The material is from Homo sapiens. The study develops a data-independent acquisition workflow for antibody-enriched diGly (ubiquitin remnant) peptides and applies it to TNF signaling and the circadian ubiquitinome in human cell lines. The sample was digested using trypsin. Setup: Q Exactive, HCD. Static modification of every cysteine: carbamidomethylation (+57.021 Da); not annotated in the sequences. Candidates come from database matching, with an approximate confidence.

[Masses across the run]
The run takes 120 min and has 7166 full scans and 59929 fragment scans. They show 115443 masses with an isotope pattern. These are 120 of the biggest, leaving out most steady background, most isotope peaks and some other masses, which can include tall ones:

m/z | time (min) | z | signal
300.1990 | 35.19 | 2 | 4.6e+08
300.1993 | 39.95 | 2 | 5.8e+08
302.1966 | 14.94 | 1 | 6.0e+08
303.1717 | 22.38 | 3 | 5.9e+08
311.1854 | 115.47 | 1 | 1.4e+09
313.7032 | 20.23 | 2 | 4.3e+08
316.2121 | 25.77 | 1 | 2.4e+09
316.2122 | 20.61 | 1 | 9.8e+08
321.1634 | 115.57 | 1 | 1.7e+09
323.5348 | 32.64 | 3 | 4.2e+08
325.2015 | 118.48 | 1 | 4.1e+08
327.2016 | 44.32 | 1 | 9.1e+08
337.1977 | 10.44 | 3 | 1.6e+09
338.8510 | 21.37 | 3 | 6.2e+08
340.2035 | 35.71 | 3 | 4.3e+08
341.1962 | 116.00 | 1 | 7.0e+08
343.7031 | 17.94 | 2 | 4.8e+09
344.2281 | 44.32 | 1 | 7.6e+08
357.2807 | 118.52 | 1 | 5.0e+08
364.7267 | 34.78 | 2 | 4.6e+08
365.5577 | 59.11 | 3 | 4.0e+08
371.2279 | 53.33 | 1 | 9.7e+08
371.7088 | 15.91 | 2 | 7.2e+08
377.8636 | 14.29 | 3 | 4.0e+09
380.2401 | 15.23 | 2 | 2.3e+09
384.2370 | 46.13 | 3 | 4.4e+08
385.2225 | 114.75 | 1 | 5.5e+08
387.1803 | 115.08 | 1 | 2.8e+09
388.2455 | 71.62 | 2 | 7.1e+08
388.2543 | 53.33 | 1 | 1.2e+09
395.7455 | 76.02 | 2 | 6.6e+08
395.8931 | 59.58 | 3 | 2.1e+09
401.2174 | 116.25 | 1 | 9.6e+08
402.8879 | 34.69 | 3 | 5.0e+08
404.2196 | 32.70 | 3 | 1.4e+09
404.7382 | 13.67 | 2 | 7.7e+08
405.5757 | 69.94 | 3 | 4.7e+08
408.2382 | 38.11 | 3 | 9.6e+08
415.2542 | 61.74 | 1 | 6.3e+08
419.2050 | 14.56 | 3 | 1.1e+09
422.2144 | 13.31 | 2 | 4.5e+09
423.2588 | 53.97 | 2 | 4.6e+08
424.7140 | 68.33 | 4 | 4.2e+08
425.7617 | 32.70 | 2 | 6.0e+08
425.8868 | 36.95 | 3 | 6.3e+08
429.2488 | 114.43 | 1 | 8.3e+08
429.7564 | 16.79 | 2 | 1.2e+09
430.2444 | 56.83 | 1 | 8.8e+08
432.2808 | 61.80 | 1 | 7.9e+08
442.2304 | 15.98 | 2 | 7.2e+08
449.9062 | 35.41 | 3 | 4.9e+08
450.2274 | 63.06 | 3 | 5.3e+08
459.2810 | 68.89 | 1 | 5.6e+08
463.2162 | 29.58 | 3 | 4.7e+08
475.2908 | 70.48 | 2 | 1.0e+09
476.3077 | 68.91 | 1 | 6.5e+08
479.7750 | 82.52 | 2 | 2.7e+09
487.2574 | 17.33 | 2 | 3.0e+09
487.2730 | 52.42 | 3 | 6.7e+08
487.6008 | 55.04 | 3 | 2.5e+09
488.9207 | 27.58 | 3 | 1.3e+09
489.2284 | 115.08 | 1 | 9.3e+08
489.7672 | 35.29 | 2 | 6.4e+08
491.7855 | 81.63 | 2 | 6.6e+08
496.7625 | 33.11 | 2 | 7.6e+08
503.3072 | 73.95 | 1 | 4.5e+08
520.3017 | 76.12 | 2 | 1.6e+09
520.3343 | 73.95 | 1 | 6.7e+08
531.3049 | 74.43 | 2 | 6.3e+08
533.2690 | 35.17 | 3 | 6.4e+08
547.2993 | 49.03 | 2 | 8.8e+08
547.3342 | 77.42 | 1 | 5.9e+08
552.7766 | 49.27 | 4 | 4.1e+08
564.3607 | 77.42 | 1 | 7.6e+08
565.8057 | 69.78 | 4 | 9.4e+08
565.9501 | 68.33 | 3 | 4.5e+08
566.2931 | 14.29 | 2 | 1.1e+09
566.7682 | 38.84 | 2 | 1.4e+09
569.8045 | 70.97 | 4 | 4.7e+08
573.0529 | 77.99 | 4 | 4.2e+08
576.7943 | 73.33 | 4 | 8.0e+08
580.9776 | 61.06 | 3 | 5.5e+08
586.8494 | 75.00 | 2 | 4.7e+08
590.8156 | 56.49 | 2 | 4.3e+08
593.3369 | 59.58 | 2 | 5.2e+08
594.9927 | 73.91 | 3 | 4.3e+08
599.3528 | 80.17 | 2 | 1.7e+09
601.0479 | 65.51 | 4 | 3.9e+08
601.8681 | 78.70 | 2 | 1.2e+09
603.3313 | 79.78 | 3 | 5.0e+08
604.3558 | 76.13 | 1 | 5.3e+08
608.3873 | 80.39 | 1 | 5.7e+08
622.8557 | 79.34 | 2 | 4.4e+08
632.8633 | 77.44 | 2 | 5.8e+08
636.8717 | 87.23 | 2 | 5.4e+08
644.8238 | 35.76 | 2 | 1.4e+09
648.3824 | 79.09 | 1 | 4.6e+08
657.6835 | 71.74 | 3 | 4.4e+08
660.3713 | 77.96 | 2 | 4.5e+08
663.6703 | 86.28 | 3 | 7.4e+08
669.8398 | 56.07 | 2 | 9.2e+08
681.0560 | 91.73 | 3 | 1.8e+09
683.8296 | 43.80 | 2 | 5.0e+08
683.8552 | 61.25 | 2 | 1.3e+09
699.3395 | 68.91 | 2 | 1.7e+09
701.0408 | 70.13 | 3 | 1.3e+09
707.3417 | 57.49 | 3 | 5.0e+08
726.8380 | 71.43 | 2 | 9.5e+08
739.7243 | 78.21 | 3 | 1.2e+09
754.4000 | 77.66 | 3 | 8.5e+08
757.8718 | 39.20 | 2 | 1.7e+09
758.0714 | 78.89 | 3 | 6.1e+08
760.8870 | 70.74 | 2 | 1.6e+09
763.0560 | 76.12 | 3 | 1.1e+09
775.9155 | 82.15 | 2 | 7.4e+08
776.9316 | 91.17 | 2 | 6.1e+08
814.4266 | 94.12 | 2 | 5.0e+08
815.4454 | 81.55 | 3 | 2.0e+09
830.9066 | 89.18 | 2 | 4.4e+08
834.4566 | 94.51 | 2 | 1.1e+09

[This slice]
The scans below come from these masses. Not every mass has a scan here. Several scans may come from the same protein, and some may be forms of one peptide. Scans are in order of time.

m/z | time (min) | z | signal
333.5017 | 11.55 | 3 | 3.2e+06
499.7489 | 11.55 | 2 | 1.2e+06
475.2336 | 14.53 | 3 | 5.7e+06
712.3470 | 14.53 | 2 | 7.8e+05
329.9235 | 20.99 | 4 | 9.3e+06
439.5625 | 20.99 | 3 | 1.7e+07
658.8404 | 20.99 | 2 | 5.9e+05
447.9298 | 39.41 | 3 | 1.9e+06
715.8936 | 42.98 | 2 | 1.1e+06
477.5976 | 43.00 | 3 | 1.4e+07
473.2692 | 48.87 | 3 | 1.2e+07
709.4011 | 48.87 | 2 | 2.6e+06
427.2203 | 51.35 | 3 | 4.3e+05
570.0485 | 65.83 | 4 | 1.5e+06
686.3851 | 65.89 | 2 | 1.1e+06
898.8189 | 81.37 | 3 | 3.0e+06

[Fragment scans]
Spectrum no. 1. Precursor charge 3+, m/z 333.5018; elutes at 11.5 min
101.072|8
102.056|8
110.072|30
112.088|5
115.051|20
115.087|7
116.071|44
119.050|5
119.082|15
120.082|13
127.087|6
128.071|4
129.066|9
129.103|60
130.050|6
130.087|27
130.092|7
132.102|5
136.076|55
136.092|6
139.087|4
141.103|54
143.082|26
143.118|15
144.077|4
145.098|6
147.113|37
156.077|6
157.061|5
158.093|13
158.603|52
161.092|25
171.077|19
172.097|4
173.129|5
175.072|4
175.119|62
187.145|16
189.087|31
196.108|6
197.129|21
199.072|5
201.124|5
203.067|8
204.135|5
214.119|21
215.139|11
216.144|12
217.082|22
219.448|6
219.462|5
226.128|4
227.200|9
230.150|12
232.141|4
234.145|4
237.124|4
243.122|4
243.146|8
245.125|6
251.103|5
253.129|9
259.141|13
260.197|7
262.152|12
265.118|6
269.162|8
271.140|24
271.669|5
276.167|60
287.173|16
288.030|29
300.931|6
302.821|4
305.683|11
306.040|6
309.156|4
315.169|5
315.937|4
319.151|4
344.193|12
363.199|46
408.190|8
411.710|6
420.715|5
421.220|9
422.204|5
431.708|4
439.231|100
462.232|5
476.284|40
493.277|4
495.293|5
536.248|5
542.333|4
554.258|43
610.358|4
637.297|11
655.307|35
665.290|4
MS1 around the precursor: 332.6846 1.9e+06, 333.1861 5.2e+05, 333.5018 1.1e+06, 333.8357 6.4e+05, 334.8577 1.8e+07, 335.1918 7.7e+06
Sequence: TK(gg)TDYTR
How sure: high, 99%
Not ruled out: n/a
Protein: Centrosome-associated protein ALMS1 (ALMS1, Q8TCU4)
Labelled peaks: 112.088 [imm R-NH3]; 136.076 [imm Y]; 158.093 [y1-NH3]; 175.119 [y1]; 214.119 [b3-H2O^2]; 259.141 [y2-NH3]; 276.167 [y2]; 319.151 [y5-H2O^2]; 344.193 [b2]; 421.220 [y3-H2O]; 422.204 [y3-NH3]; 439.231 [y3]; 536.248 [y4-H2O]; 554.258 [y4]; 637.297 [y5-H2O]; 655.307 [y5]

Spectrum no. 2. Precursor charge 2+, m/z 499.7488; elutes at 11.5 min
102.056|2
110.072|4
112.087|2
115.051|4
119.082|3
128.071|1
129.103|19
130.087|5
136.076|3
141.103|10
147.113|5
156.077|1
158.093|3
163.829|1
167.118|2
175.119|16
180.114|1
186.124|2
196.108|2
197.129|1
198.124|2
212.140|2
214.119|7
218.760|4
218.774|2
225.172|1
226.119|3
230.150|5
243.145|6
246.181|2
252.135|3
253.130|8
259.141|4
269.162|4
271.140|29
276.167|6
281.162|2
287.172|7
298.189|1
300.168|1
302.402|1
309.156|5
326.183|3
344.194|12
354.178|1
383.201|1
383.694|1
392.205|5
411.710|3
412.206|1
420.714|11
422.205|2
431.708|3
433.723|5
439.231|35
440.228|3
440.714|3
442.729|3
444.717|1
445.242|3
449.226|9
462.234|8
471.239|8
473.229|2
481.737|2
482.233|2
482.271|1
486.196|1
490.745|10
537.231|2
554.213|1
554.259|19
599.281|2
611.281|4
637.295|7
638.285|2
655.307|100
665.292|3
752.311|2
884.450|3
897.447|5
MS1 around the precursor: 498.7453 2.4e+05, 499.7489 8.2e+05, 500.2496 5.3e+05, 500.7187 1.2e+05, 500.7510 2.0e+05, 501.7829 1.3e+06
The same neutral mass as scan 1, in a different charge state and at about the same time. Recurring here: scan 1's b2, y1, y2, y3, y4 and y5.
Sequence: TK(gg)TDYTR
How sure: high, 99%
Not ruled out: n/a
Protein: Centrosome-associated protein ALMS1 (ALMS1, Q8TCU4)
Labelled peaks: 112.087 [imm R-NH3]; 136.076 [imm Y]; 158.093 [y1-NH3]; 175.119 [y1]; 259.141 [y2-NH3]; 276.167 [y2]; 326.183 [b2-H2O]; 344.194 [b2]; 422.205 [y3-NH3]; 439.231 [y3]; 440.714 [y6-NH3^2]; 445.242 [b3]; 449.226 [y6^2]; 490.745 [prec-H2O^2]; 537.231 [y4-NH3]; 554.259 [y4]; 637.295 [y5-H2O]; 638.285 [y5-NH3]; 655.307 [y5]; 897.447 [y6]

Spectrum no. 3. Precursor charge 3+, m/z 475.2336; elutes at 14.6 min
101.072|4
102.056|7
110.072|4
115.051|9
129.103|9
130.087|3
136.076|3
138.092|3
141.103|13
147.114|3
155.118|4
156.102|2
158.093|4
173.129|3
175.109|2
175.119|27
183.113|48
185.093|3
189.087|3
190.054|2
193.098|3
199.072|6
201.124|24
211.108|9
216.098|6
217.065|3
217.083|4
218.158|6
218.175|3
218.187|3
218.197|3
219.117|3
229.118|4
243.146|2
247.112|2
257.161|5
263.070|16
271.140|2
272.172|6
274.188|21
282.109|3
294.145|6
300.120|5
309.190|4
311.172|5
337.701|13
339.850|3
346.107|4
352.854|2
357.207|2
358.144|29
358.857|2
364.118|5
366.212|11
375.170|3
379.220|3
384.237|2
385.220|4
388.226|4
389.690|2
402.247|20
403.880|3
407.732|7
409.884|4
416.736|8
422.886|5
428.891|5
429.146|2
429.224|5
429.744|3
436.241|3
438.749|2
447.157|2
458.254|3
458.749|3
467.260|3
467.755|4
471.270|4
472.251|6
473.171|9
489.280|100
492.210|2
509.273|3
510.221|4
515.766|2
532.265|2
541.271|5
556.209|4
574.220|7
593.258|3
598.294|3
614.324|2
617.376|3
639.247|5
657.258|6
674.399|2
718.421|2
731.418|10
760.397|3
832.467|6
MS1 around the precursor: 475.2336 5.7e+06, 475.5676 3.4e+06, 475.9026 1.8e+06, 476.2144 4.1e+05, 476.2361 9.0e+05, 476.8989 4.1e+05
Sequence: EVM(ox)DTTK(gg)SQVR
How sure: high, 99%
Not ruled out: n/a
Protein: Centrosome-associated protein ALMS1 (ALMS1, Q8TCU4)
Labelled peaks: 101.072 [imm Q]; 102.056 [a1]; 158.093 [y1-NH3]; 175.119 [y1]; 189.087 [internal DT-CO]; 199.072 [internal DT-H2O]; 201.124 [a2]; 211.108 [b2-H2O]; 216.098 [internal SQ]; 217.083 [internal DT]; 219.117 [internal VM(ox)-CO]; 229.118 [b2]; 247.112 [internal VM(ox)]; 257.161 [y2-NH3]; 263.070 [internal M(ox)D]; 274.188 [y2]; 346.107 [internal M(ox)DT-H2O]; 357.207 [y5-H2O^2]; 358.144 [b3-H2O]; 364.118 [internal M(ox)DT]; 366.212 [y5^2]; 384.237 [y3-H2O]; 385.220 [y3-NH3]; 402.247 [y3]; 407.732 [y6-H2O^2]; 416.736 [y6^2]; 458.254 [y7-H2O^2]; 458.749 [y7-NH3^2]; 467.260 [y7^2]; 471.270 [y4-H2O]; 472.251 [y4-NH3]; 473.171 [b4-H2O]; 489.280 [y4]; 515.766 [y8-H2O^2]; 574.220 [b5-H2O]; 598.294 [y9^2]; 731.418 [y5]; 832.467 [y6]

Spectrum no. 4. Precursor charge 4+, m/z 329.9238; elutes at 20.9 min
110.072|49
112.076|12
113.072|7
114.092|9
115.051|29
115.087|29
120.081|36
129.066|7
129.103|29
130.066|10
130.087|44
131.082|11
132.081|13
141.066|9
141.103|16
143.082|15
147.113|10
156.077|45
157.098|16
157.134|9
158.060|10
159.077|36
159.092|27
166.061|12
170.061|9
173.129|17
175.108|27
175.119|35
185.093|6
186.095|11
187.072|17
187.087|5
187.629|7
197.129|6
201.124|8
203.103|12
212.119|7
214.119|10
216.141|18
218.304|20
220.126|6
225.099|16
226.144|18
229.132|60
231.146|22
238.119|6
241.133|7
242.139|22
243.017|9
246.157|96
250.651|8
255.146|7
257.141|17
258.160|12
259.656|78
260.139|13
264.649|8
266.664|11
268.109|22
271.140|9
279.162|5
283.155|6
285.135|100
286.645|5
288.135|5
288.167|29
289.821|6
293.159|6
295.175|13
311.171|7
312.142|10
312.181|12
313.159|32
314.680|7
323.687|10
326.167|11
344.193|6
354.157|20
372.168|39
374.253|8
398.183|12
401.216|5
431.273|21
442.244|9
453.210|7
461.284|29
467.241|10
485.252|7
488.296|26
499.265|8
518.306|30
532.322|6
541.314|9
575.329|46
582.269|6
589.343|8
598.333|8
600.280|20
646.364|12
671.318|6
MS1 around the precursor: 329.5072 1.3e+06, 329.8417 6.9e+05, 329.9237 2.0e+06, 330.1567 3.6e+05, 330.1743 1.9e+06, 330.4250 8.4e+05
Sequence: FHSLDAASK(gg)AR
How sure: high, 99%
Not ruled out: n/a
Protein: Centrosome-associated protein ALMS1 (ALMS1, Q8TCU4)
Labelled peaks: 110.072 [imm H]; 120.081 [imm F]; 175.119 [y1]; 229.132 [y2-NH3]; 246.157 [y2]; 257.141 [a2]; 279.162 [y4-H2O^2]; 285.135 [b2]; 288.167 [y4^2]; 293.159 [y10^4]; 314.680 [y5-H2O^2]; 323.687 [y5^2]; 354.157 [b3-H2O]; 372.168 [b3]; 401.216 [internal ASK(gg)]; 453.210 [internal HSLD]; 467.241 [b4-H2O]; 485.252 [b4]; 488.296 [y3]; 575.329 [y4]; 582.269 [b5-H2O]; 600.280 [b5]; 646.364 [y5]; 671.318 [b6]

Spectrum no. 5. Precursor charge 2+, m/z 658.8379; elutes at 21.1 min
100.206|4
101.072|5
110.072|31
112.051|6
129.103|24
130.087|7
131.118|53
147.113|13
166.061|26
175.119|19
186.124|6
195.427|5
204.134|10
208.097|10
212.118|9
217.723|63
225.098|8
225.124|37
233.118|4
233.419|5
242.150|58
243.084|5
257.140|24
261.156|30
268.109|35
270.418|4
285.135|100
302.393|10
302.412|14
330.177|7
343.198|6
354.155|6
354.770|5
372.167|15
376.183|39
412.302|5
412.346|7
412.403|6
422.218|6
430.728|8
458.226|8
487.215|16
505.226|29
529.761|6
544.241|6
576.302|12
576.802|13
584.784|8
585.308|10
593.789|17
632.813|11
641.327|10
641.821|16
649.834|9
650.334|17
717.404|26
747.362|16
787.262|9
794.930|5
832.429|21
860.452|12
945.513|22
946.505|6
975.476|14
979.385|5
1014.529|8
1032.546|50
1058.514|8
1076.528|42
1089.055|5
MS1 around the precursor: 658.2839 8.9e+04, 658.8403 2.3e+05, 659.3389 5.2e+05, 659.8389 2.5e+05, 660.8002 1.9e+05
The same neutral mass as scan 4, in a different charge state and at about the same time. The peaks in common include scan 4's b2, b3 and y1.
Sequence: FHSLDAASK(gg)AR
How sure: high, 99%
Not ruled out: n/a
Protein: Centrosome-associated protein ALMS1 (ALMS1, Q8TCU4)
Labelled peaks: 110.072 [imm H]; 175.119 [y1]; 257.140 [a2]; 285.135 [b2]; 354.155 [b3-H2O]; 372.167 [b3]; 576.302 [y10-H2O^2]; 576.802 [y10-H2O^2 13C]; 585.308 [y10^2]; 649.834 [prec-H2O^2]; 717.404 [y6]; 832.429 [y7]; 945.513 [y8]; 1014.529 [y9-H2O]; 1032.546 [y9]

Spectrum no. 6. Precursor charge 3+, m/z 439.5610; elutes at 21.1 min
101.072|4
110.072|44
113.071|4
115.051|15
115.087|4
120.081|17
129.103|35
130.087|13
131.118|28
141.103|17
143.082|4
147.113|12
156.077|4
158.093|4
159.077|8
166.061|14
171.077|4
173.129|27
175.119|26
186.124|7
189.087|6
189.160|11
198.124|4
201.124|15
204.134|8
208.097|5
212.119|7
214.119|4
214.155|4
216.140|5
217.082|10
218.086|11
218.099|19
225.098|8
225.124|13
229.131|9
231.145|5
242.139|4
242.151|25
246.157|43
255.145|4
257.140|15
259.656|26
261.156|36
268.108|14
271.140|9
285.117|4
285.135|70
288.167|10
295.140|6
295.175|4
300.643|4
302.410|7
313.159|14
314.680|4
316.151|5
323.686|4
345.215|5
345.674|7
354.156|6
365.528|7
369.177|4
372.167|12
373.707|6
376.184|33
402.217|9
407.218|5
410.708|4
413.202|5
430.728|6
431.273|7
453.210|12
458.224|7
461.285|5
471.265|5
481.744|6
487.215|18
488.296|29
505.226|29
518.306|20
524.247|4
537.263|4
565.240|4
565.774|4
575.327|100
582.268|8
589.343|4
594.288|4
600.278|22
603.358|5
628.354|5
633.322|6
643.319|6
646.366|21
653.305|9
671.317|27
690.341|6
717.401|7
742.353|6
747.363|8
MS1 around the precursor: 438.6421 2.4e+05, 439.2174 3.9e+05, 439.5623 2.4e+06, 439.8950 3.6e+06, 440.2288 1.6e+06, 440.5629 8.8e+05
The same neutral mass as scan 5, in a different charge state and at about the same time. Shared peaks include that scan's b2, b3, y1 and y6.
Sequence: FHSLDAASK(gg)AR
How sure: high, 99%
Not ruled out: n/a
Protein: Centrosome-associated protein ALMS1 (ALMS1, Q8TCU4)
Labelled peaks: 110.072 [imm H]; 115.087 [internal AA-CO]; 120.081 [imm F]; 143.082 [internal AA]; 158.093 [y1-NH3]; 159.077 [internal AS]; 173.129 [internal SL-CO]; 175.119 [y1]; 201.124 [internal SL]; 225.098 [internal HS]; 229.131 [y2-NH3]; 246.157 [y2]; 257.140 [a2]; 285.135 [b2]; 288.167 [y4^2]; 300.643 [b5^2]; 314.680 [y5-H2O^2]; 316.151 [internal SLD]; 323.686 [y5^2]; 354.156 [b3-H2O]; 372.167 [b3]; 453.210 [internal HSLD]; 471.265 [y3-NH3]; 488.296 [y3]; 575.327 [y4]; 582.268 [b5-H2O]; 600.278 [b5]; 628.354 [y5-H2O]; 643.319 [a6]; 646.366 [y5]; 653.305 [b6-H2O]; 671.317 [b6]; 717.401 [y6]; 742.353 [b7]

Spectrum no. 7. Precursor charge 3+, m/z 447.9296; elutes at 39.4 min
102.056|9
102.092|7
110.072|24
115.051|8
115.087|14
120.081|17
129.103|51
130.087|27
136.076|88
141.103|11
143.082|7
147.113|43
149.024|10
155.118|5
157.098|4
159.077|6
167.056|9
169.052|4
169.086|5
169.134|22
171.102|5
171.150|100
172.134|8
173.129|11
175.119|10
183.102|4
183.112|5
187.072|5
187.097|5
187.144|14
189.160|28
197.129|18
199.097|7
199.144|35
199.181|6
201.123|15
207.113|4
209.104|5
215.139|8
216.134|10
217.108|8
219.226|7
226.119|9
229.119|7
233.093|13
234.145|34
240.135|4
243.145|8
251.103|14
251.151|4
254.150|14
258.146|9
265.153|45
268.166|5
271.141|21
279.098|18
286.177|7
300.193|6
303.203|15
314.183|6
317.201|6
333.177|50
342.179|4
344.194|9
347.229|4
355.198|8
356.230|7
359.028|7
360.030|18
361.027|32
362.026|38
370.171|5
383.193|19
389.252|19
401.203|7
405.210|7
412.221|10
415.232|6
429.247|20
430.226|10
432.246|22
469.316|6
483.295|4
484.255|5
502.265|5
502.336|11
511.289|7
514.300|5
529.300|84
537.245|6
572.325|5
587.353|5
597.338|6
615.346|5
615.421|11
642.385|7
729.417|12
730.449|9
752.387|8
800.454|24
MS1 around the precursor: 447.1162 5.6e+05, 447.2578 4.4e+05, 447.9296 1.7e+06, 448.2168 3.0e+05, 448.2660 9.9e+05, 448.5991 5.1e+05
Sequence: VVTK(gg)ASLPVGEK
How sure: high, 99%
Not ruled out: n/a
Protein: Centrosome-associated protein ALMS1 (ALMS1, Q8TCU4)
Labelled peaks: 102.056 [imm E]; 129.103 [y1-H2O]; 130.087 [y1-NH3]; 147.113 [y1]; 171.150 [a2]; 199.144 [b2]; 254.150 [internal PVG]; 258.146 [y2-H2O]; 265.153 [y5^2]; 300.193 [b3]; 333.177 [y3]; 383.193 [internal PVGE]; 415.232 [internal TK(gg)A]; 432.246 [y4]; 502.265 [internal TK(gg)AS]; 511.289 [y5-H2O]; 514.300 [internal VTK(gg)A]; 529.300 [y5]; 572.325 [y10^2]; 642.385 [y6]; 729.417 [y7]; 800.454 [y8]

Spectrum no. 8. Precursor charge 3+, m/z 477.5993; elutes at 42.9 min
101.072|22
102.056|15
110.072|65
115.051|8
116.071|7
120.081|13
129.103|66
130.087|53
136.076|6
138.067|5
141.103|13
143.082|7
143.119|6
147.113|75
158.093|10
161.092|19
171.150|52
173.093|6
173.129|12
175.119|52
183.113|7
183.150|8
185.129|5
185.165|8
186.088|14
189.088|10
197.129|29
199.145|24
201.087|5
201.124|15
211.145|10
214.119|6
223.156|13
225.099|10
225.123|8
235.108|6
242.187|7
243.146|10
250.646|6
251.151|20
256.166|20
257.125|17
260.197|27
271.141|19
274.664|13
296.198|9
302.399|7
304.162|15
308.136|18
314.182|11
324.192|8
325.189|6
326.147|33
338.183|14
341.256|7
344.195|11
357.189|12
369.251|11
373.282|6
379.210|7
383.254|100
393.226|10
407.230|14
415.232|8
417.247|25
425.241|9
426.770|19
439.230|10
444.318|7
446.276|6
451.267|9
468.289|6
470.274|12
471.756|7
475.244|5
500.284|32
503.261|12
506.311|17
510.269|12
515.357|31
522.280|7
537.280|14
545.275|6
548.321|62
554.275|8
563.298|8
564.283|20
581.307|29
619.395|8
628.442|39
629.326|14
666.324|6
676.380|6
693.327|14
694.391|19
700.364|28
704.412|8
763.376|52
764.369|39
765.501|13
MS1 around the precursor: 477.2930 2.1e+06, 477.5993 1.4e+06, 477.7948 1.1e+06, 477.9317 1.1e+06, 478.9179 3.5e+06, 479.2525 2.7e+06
Sequence: VVINK(gg)PESAGFR
How sure: fairly high, 90%
Not ruled out: n/a
Protein: Centrosome-associated protein ALMS1 (ALMS1, Q8TCU4)
Labelled peaks: 102.056 [imm E]; 120.081 [imm F]; 158.093 [y1-NH3]; 171.150 [a2]; 175.119 [y1]; 199.145 [b2]; 379.210 [y3]; 503.261 [y8^2]; 537.280 [y5]; 666.324 [y6]; 763.376 [y7]
Likely co-fragmented peptide: TSHLAALLK (2+), giving 147.113 [y1]; 189.088 [b2]; 260.197 [y2]; 326.147 [b3]; 373.282 [y3]; 439.230 [b4]; 444.318 [y4]; 510.269 [b5]; 515.357 [y5]; 581.307 [b6]; 628.442 [y6]; 694.391 [b7]; 765.501 [y7]

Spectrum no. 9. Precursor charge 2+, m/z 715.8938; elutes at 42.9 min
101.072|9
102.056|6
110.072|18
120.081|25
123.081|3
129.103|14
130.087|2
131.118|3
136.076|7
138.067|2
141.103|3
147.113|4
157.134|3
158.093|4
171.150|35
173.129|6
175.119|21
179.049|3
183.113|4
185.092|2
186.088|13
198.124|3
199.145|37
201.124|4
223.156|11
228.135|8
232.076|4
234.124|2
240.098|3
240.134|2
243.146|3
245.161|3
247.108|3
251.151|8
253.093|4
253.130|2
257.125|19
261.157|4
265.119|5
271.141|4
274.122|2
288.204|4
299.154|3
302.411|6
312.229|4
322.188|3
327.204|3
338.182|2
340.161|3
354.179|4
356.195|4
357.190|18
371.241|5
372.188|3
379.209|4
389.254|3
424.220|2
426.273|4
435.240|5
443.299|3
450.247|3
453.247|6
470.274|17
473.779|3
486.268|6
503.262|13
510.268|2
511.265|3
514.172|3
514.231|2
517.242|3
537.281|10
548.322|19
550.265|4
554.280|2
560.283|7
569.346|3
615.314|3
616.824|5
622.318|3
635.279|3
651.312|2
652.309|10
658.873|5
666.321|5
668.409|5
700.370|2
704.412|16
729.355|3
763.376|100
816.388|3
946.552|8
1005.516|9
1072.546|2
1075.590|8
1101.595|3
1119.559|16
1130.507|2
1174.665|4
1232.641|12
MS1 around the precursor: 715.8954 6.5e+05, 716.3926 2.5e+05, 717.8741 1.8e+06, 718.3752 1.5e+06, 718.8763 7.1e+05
Same neutral mass as scan 8, at another charge and at about the same time. Recurring here: that scan's b2, y1, y3, y5, y6, y7 and y8^2.
Sequence: VVINK(gg)PESAGFR
How sure: high, 99%
Not ruled out: n/a
Protein: Centrosome-associated protein ALMS1 (ALMS1, Q8TCU4)
Labelled peaks: 102.056 [imm E]; 120.081 [imm F]; 158.093 [y1-NH3]; 171.150 [a2]; 175.119 [y1]; 199.145 [b2]; 228.135 [internal IN]; 312.229 [b3]; 322.188 [y2]; 327.204 [internal VIN]; 357.190 [internal NK(gg)]; 379.209 [y3]; 426.273 [b4]; 450.247 [y4]; 470.274 [internal INK(gg)]; 503.262 [y8^2]; 537.281 [y5]; 560.283 [y9^2]; 569.346 [internal VINK(gg)]; 616.824 [y10^2]; 666.321 [y6]; 668.409 [b5]; 763.376 [y7]; 1005.516 [y8]; 1119.559 [y9]; 1232.641 [y10]

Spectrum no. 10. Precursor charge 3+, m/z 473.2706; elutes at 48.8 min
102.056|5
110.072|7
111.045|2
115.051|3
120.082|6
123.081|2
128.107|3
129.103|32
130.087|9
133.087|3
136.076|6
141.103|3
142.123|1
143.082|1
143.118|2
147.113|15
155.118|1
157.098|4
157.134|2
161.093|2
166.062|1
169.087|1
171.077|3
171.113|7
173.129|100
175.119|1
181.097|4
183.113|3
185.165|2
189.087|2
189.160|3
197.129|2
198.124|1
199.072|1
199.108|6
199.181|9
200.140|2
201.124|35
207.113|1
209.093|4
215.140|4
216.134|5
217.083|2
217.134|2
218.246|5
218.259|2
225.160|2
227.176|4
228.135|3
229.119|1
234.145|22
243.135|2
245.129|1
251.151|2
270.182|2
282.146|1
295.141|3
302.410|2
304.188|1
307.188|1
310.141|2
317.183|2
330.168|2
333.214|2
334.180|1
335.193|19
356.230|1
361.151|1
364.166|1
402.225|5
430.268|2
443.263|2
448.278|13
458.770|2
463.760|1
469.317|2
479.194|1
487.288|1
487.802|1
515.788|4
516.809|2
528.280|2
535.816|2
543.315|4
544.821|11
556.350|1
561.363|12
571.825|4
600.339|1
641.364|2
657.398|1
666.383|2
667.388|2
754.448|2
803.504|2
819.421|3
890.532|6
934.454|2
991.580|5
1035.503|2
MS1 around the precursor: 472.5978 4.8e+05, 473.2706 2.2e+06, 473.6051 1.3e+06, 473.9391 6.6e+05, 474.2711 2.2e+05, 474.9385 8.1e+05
Sequence: SLEPTSK(gg)LLTSK
How sure: high, 99%
Not ruled out: n/a
Protein: Centrosome-associated protein ALMS1 (ALMS1, Q8TCU4)
Labelled peaks: 102.056 [imm E]; 129.103 [y1-H2O]; 130.087 [y1-NH3]; 147.113 [y1]; 161.093 [internal TS-CO]; 171.077 [internal TS-H2O]; 171.113 [internal PT-CO]; 173.129 [a2]; 181.097 [internal PT-H2O]; 183.113 [b2-H2O]; 189.087 [internal TS]; 197.129 [internal LT-H2O]; 199.108 [internal PT]; 199.181 [internal LL-CO]; 201.124 [b2]; 215.140 [internal LT]; 216.134 [y2-H2O]; 227.176 [internal LL]; 234.145 [y2]; 243.135 [internal LE]; 317.183 [y3-H2O]; 330.168 [b3]; 335.193 [y3]; 356.230 [internal K(gg)L]; 430.268 [y4-H2O]; 443.263 [internal SK(gg)L]; 448.278 [y4]; 469.317 [internal K(gg)LL]; 487.288 [y8-H2O^2]; 528.280 [internal PTSK(gg)]; 535.816 [y9-H2O^2]; 544.821 [y9^2]; 556.350 [internal SK(gg)LL]; 561.363 [y5]; 600.339 [y10-H2O^2]; 641.364 [internal PTSK(gg)L]; 754.448 [internal PTSK(gg)LL]; 803.504 [y6]; 890.532 [y7]; 991.580 [y8]

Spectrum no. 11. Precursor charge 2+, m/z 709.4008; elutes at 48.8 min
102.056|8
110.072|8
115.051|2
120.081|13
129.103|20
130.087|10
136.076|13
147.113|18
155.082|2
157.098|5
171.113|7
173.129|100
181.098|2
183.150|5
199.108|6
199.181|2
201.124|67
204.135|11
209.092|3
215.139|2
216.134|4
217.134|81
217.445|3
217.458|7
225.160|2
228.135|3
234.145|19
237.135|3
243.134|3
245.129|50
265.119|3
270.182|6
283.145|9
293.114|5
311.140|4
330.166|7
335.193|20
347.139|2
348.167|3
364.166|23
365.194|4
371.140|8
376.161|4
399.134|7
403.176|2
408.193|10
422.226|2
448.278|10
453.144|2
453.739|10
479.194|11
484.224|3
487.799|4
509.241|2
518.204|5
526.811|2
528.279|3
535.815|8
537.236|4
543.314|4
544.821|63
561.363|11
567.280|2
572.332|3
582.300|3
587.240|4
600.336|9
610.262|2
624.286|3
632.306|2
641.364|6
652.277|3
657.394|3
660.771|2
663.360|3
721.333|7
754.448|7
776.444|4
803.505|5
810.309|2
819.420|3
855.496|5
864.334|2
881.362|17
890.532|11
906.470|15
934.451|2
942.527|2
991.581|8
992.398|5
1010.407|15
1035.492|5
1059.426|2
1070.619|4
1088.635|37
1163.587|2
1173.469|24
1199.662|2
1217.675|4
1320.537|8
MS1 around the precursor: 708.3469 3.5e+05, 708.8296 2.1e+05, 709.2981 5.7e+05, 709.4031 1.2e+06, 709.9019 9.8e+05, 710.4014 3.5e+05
The same neutral mass as scan 10, in a different charge state and at about the same time. The peaks in common include scan 10's y2, y3, y4, y5, y6, y7, y8 and y9^2.
Sequence: SLEPTSK(gg)LLTSK
How sure: high, 99%
Not ruled out: n/a
Protein: Centrosome-associated protein ALMS1 (ALMS1, Q8TCU4)
Labelled peaks: 102.056 [imm E]; 129.103 [y1-H2O]; 130.087 [y1-NH3]; 147.113 [y1]; 171.113 [internal PT-CO]; 173.129 [a2]; 181.098 [internal PT-H2O]; 199.108 [internal PT]; 201.124 [b2]; 215.139 [internal LT]; 216.134 [y2-H2O]; 234.145 [y2]; 243.134 [internal LE]; 330.166 [b3]; 335.193 [y3]; 448.278 [y4]; 528.279 [internal PTSK(gg)]; 535.815 [y9-H2O^2]; 544.821 [y9^2]; 561.363 [y5]; 600.336 [y10-H2O^2]; 641.364 [internal PTSK(gg)L]; 754.448 [internal PTSK(gg)LL]; 803.505 [y6]; 890.532 [y7]; 991.581 [y8]; 1070.619 [y9-H2O]; 1088.635 [y9]; 1199.662 [y10-H2O]; 1217.675 [y10]

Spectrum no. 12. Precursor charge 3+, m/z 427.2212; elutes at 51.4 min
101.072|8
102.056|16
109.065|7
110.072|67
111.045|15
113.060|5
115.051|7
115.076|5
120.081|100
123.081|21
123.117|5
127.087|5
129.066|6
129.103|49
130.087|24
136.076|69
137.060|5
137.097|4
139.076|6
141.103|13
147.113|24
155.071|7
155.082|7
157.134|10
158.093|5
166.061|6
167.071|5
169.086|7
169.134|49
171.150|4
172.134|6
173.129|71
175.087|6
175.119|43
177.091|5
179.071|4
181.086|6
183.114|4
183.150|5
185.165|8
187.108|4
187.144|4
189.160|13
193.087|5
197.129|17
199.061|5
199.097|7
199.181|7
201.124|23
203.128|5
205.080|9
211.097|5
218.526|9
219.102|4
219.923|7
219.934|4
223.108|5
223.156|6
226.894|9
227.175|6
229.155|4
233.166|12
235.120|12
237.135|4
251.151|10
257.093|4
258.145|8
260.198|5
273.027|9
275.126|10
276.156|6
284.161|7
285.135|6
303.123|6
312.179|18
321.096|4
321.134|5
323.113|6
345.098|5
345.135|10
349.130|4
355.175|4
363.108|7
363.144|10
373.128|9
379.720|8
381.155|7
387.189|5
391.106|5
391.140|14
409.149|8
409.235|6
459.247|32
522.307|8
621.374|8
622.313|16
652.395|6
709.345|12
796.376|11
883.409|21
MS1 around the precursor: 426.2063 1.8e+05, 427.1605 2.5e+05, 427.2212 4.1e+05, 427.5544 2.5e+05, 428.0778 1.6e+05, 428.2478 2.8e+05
Sequence: PVSLSSSYFHR
How sure: high, 99%
Not ruled out: n/a
Protein: Centrosome-associated protein ALMS1 (ALMS1, Q8TCU4)
Labelled peaks: 110.072 [imm H]; 120.081 [imm F]; 136.076 [imm Y]; 158.093 [y1-NH3]; 169.134 [a2]; 175.119 [y1]; 197.129 [b2]; 284.161 [b3]; 312.179 [y2]; 355.175 [y5^2]; 459.247 [y3]; 622.313 [y4]; 709.345 [y5]; 796.376 [y6]; 883.409 [y7]

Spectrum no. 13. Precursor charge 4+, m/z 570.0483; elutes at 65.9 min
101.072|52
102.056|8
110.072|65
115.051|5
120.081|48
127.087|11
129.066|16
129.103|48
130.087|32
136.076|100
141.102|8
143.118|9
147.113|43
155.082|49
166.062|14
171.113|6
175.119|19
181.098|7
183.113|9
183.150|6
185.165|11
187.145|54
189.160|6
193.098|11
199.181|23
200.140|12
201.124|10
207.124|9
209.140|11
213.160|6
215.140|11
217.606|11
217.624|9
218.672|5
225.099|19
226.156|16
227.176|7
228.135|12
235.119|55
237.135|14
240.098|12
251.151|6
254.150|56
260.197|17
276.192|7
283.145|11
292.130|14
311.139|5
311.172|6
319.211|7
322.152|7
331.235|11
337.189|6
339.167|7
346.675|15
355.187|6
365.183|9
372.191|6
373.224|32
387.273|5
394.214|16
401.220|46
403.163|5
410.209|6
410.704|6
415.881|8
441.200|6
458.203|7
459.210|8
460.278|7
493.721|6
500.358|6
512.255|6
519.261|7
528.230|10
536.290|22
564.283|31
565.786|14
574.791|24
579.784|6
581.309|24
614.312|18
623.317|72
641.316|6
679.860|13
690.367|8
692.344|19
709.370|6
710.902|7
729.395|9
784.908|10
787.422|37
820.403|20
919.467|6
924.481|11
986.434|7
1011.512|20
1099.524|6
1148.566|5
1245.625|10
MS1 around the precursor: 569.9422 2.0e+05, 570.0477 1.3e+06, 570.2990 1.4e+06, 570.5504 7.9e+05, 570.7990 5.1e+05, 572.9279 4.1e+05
Sequence: PGVFYQQVLPHSHPTEEALK
How sure: high, 99%
Not ruled out: n/a
Protein: Centrosome-associated protein ALMS1 (ALMS1, Q8TCU4)
Labelled peaks: 101.072 [imm Q]; 102.056 [imm E]; 110.072 [imm H]; 120.081 [imm F]; 127.087 [a2]; 129.103 [y1-H2O]; 130.087 [y1-NH3]; 136.076 [imm Y]; 147.113 [y1]; 155.082 [b2]; 185.165 [internal VL-CO]; 200.140 [internal QV-CO]; 207.124 [internal PH-CO]; 213.160 [internal VL]; 225.099 [internal HS]; 226.156 [a3]; 228.135 [internal QV]; 235.119 [internal PH]; 254.150 [b3]; 260.197 [y2]; 283.145 [internal FY-CO]; 292.130 [internal YQ]; 311.139 [internal FY]; 322.152 [internal PHS]; 331.235 [y3]; 373.224 [a4]; 394.214 [y7^2]; 401.220 [b4]; 410.209 [internal VFY]; 415.881 [y11^3]; 459.210 [internal PHSH]; 460.278 [y4]; 519.261 [internal YQQV]; 528.230 [internal PTEEA]; 536.290 [a5]; 564.283 [b5]; 574.791 [y10^2]; 614.312 [y11-H2O^2]; 623.317 [y11^2]; 641.316 [internal PTEEAL]; 679.860 [y12^2]; 690.367 [y6]; 692.344 [b6]; 729.395 [y13^2]; 784.908 [y14-NH3^2]; 787.422 [y7]; 820.403 [b7]; 919.467 [b8]; 924.481 [y8]; 1011.512 [y9]; 1148.566 [y10]; 1245.625 [y11]

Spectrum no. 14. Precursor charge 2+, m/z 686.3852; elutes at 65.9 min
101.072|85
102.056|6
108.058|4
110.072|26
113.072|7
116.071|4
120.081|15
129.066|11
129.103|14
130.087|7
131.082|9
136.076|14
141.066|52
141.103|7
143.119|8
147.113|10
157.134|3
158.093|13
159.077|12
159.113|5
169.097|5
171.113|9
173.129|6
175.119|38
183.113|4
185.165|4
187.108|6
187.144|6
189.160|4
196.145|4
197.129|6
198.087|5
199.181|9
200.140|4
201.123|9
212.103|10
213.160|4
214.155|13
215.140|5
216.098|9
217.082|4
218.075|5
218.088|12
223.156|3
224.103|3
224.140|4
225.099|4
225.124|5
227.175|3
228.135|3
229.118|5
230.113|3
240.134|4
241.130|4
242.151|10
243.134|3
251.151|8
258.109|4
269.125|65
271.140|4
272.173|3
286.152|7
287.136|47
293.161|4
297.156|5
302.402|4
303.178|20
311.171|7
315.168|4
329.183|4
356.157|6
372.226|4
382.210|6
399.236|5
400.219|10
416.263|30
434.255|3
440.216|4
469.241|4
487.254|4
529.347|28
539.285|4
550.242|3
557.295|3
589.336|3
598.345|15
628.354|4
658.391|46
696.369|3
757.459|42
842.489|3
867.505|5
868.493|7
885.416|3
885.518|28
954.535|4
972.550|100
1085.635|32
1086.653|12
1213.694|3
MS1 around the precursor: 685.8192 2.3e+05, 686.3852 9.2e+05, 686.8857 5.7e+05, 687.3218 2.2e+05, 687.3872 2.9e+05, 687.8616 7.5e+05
Sequence: GTQLSQVEILQR
How sure: high, 99%
Not ruled out: n/a
Protein: DNA-binding protein inhibitor ID-3 (ID3, Q02535)
Labelled peaks: 101.072 [imm Q]; 102.056 [imm E]; 131.082 [a2]; 141.066 [b2-H2O]; 158.093 [y1-NH3]; 159.077 [b2]; 173.129 [internal LS-CO]; 175.119 [y1]; 183.113 [internal LS-H2O]; 198.087 [internal SQ-H2O]; 199.181 [internal IL-CO]; 200.140 [internal QV-CO]; 201.123 [internal LS]; 212.103 [internal TQ-H2O]; 214.155 [internal QL-CO]; 215.140 [internal EI-CO]; 216.098 [internal SQ]; 225.124 [internal EI-H2O]; 227.175 [internal IL]; 228.135 [internal QV]; 229.118 [internal VE]; 230.113 [internal TQ]; 242.151 [internal QL]; 243.134 [internal EI]; 269.125 [b3-H2O]; 286.152 [y2-NH3]; 287.136 [b3]; 297.156 [internal SQV-H2O]; 303.178 [y2]; 311.171 [internal QLS-H2O]; 315.168 [internal SQV]; 329.183 [internal QLS]; 372.226 [a4]; 382.210 [b4-H2O]; 399.236 [y3-NH3]; 400.219 [b4]; 416.263 [y3]; 434.255 [y7-H2O^2]; 469.241 [b5-H2O]; 487.254 [b5]; 529.347 [y4]; 598.345 [y10-H2O^2]; 658.391 [y5]; 696.369 [b7-H2O]; 757.459 [y6]; 867.505 [y7-H2O]; 868.493 [y7-NH3]; 885.518 [y7]; 954.535 [y8-H2O]; 972.550 [y8]; 1085.635 [y9]; 1213.694 [y10]

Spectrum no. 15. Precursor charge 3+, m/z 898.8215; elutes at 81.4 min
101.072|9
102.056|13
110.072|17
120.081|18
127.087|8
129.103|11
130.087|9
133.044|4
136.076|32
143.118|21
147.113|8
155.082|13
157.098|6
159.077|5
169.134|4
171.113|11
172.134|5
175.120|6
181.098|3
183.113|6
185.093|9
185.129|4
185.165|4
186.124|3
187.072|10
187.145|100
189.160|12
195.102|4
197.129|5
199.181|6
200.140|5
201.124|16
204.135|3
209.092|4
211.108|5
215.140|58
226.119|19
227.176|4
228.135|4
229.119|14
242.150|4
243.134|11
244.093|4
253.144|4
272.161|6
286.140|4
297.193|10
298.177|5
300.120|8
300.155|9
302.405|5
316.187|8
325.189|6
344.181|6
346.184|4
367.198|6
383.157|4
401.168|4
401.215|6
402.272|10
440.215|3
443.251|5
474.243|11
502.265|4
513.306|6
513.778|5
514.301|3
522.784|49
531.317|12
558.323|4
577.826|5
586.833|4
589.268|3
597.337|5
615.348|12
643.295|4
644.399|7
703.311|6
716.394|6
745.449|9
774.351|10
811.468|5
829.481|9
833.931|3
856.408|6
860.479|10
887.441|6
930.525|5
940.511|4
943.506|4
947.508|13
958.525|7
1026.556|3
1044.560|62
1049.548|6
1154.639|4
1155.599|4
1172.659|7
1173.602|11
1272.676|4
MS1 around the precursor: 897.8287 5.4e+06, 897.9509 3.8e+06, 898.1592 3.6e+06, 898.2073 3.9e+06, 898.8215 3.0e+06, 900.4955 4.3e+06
Sequence: unassigned

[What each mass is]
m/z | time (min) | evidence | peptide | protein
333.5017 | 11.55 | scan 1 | TK(gg)TDYTR | ALMS1
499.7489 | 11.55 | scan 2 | TK(gg)TDYTR | ALMS1
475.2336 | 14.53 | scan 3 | EVM(ox)DTTK(gg)SQVR | ALMS1
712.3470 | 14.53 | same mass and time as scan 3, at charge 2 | EVM(ox)DTTK(gg)SQVR | ALMS1
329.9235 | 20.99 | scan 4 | FHSLDAASK(gg)AR | ALMS1
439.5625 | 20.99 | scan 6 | FHSLDAASK(gg)AR | ALMS1
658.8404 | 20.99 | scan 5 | FHSLDAASK(gg)AR | ALMS1
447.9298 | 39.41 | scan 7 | VVTK(gg)ASLPVGEK | ALMS1
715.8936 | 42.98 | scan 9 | VVINK(gg)PESAGFR | ALMS1
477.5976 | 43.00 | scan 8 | VVINK(gg)PESAGFR | ALMS1
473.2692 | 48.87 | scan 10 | SLEPTSK(gg)LLTSK | ALMS1
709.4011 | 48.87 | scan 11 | SLEPTSK(gg)LLTSK | ALMS1
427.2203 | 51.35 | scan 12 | PVSLSSSYFHR | ALMS1
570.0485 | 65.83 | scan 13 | PGVFYQQVLPHSHPTEEALK | ALMS1
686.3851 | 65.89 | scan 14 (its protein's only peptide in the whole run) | GTQLSQVEILQR | ID3 (rests on one peptide)
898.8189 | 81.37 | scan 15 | unassigned | -

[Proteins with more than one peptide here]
- Scans 1, 2, 3, 4, 5, 6, 7, 8, 9, 10, 11, 12 and 13: 8 peptides of Centrosome-associated protein ALMS1 (ALMS1, Q8TCU4). These scans cover residues 1340-1359, 2088-2098, 2231-2242, 3068-3078, 3094-3105, 3341-3352, 3538-3544 and 3558-3568 of its 4168 residues.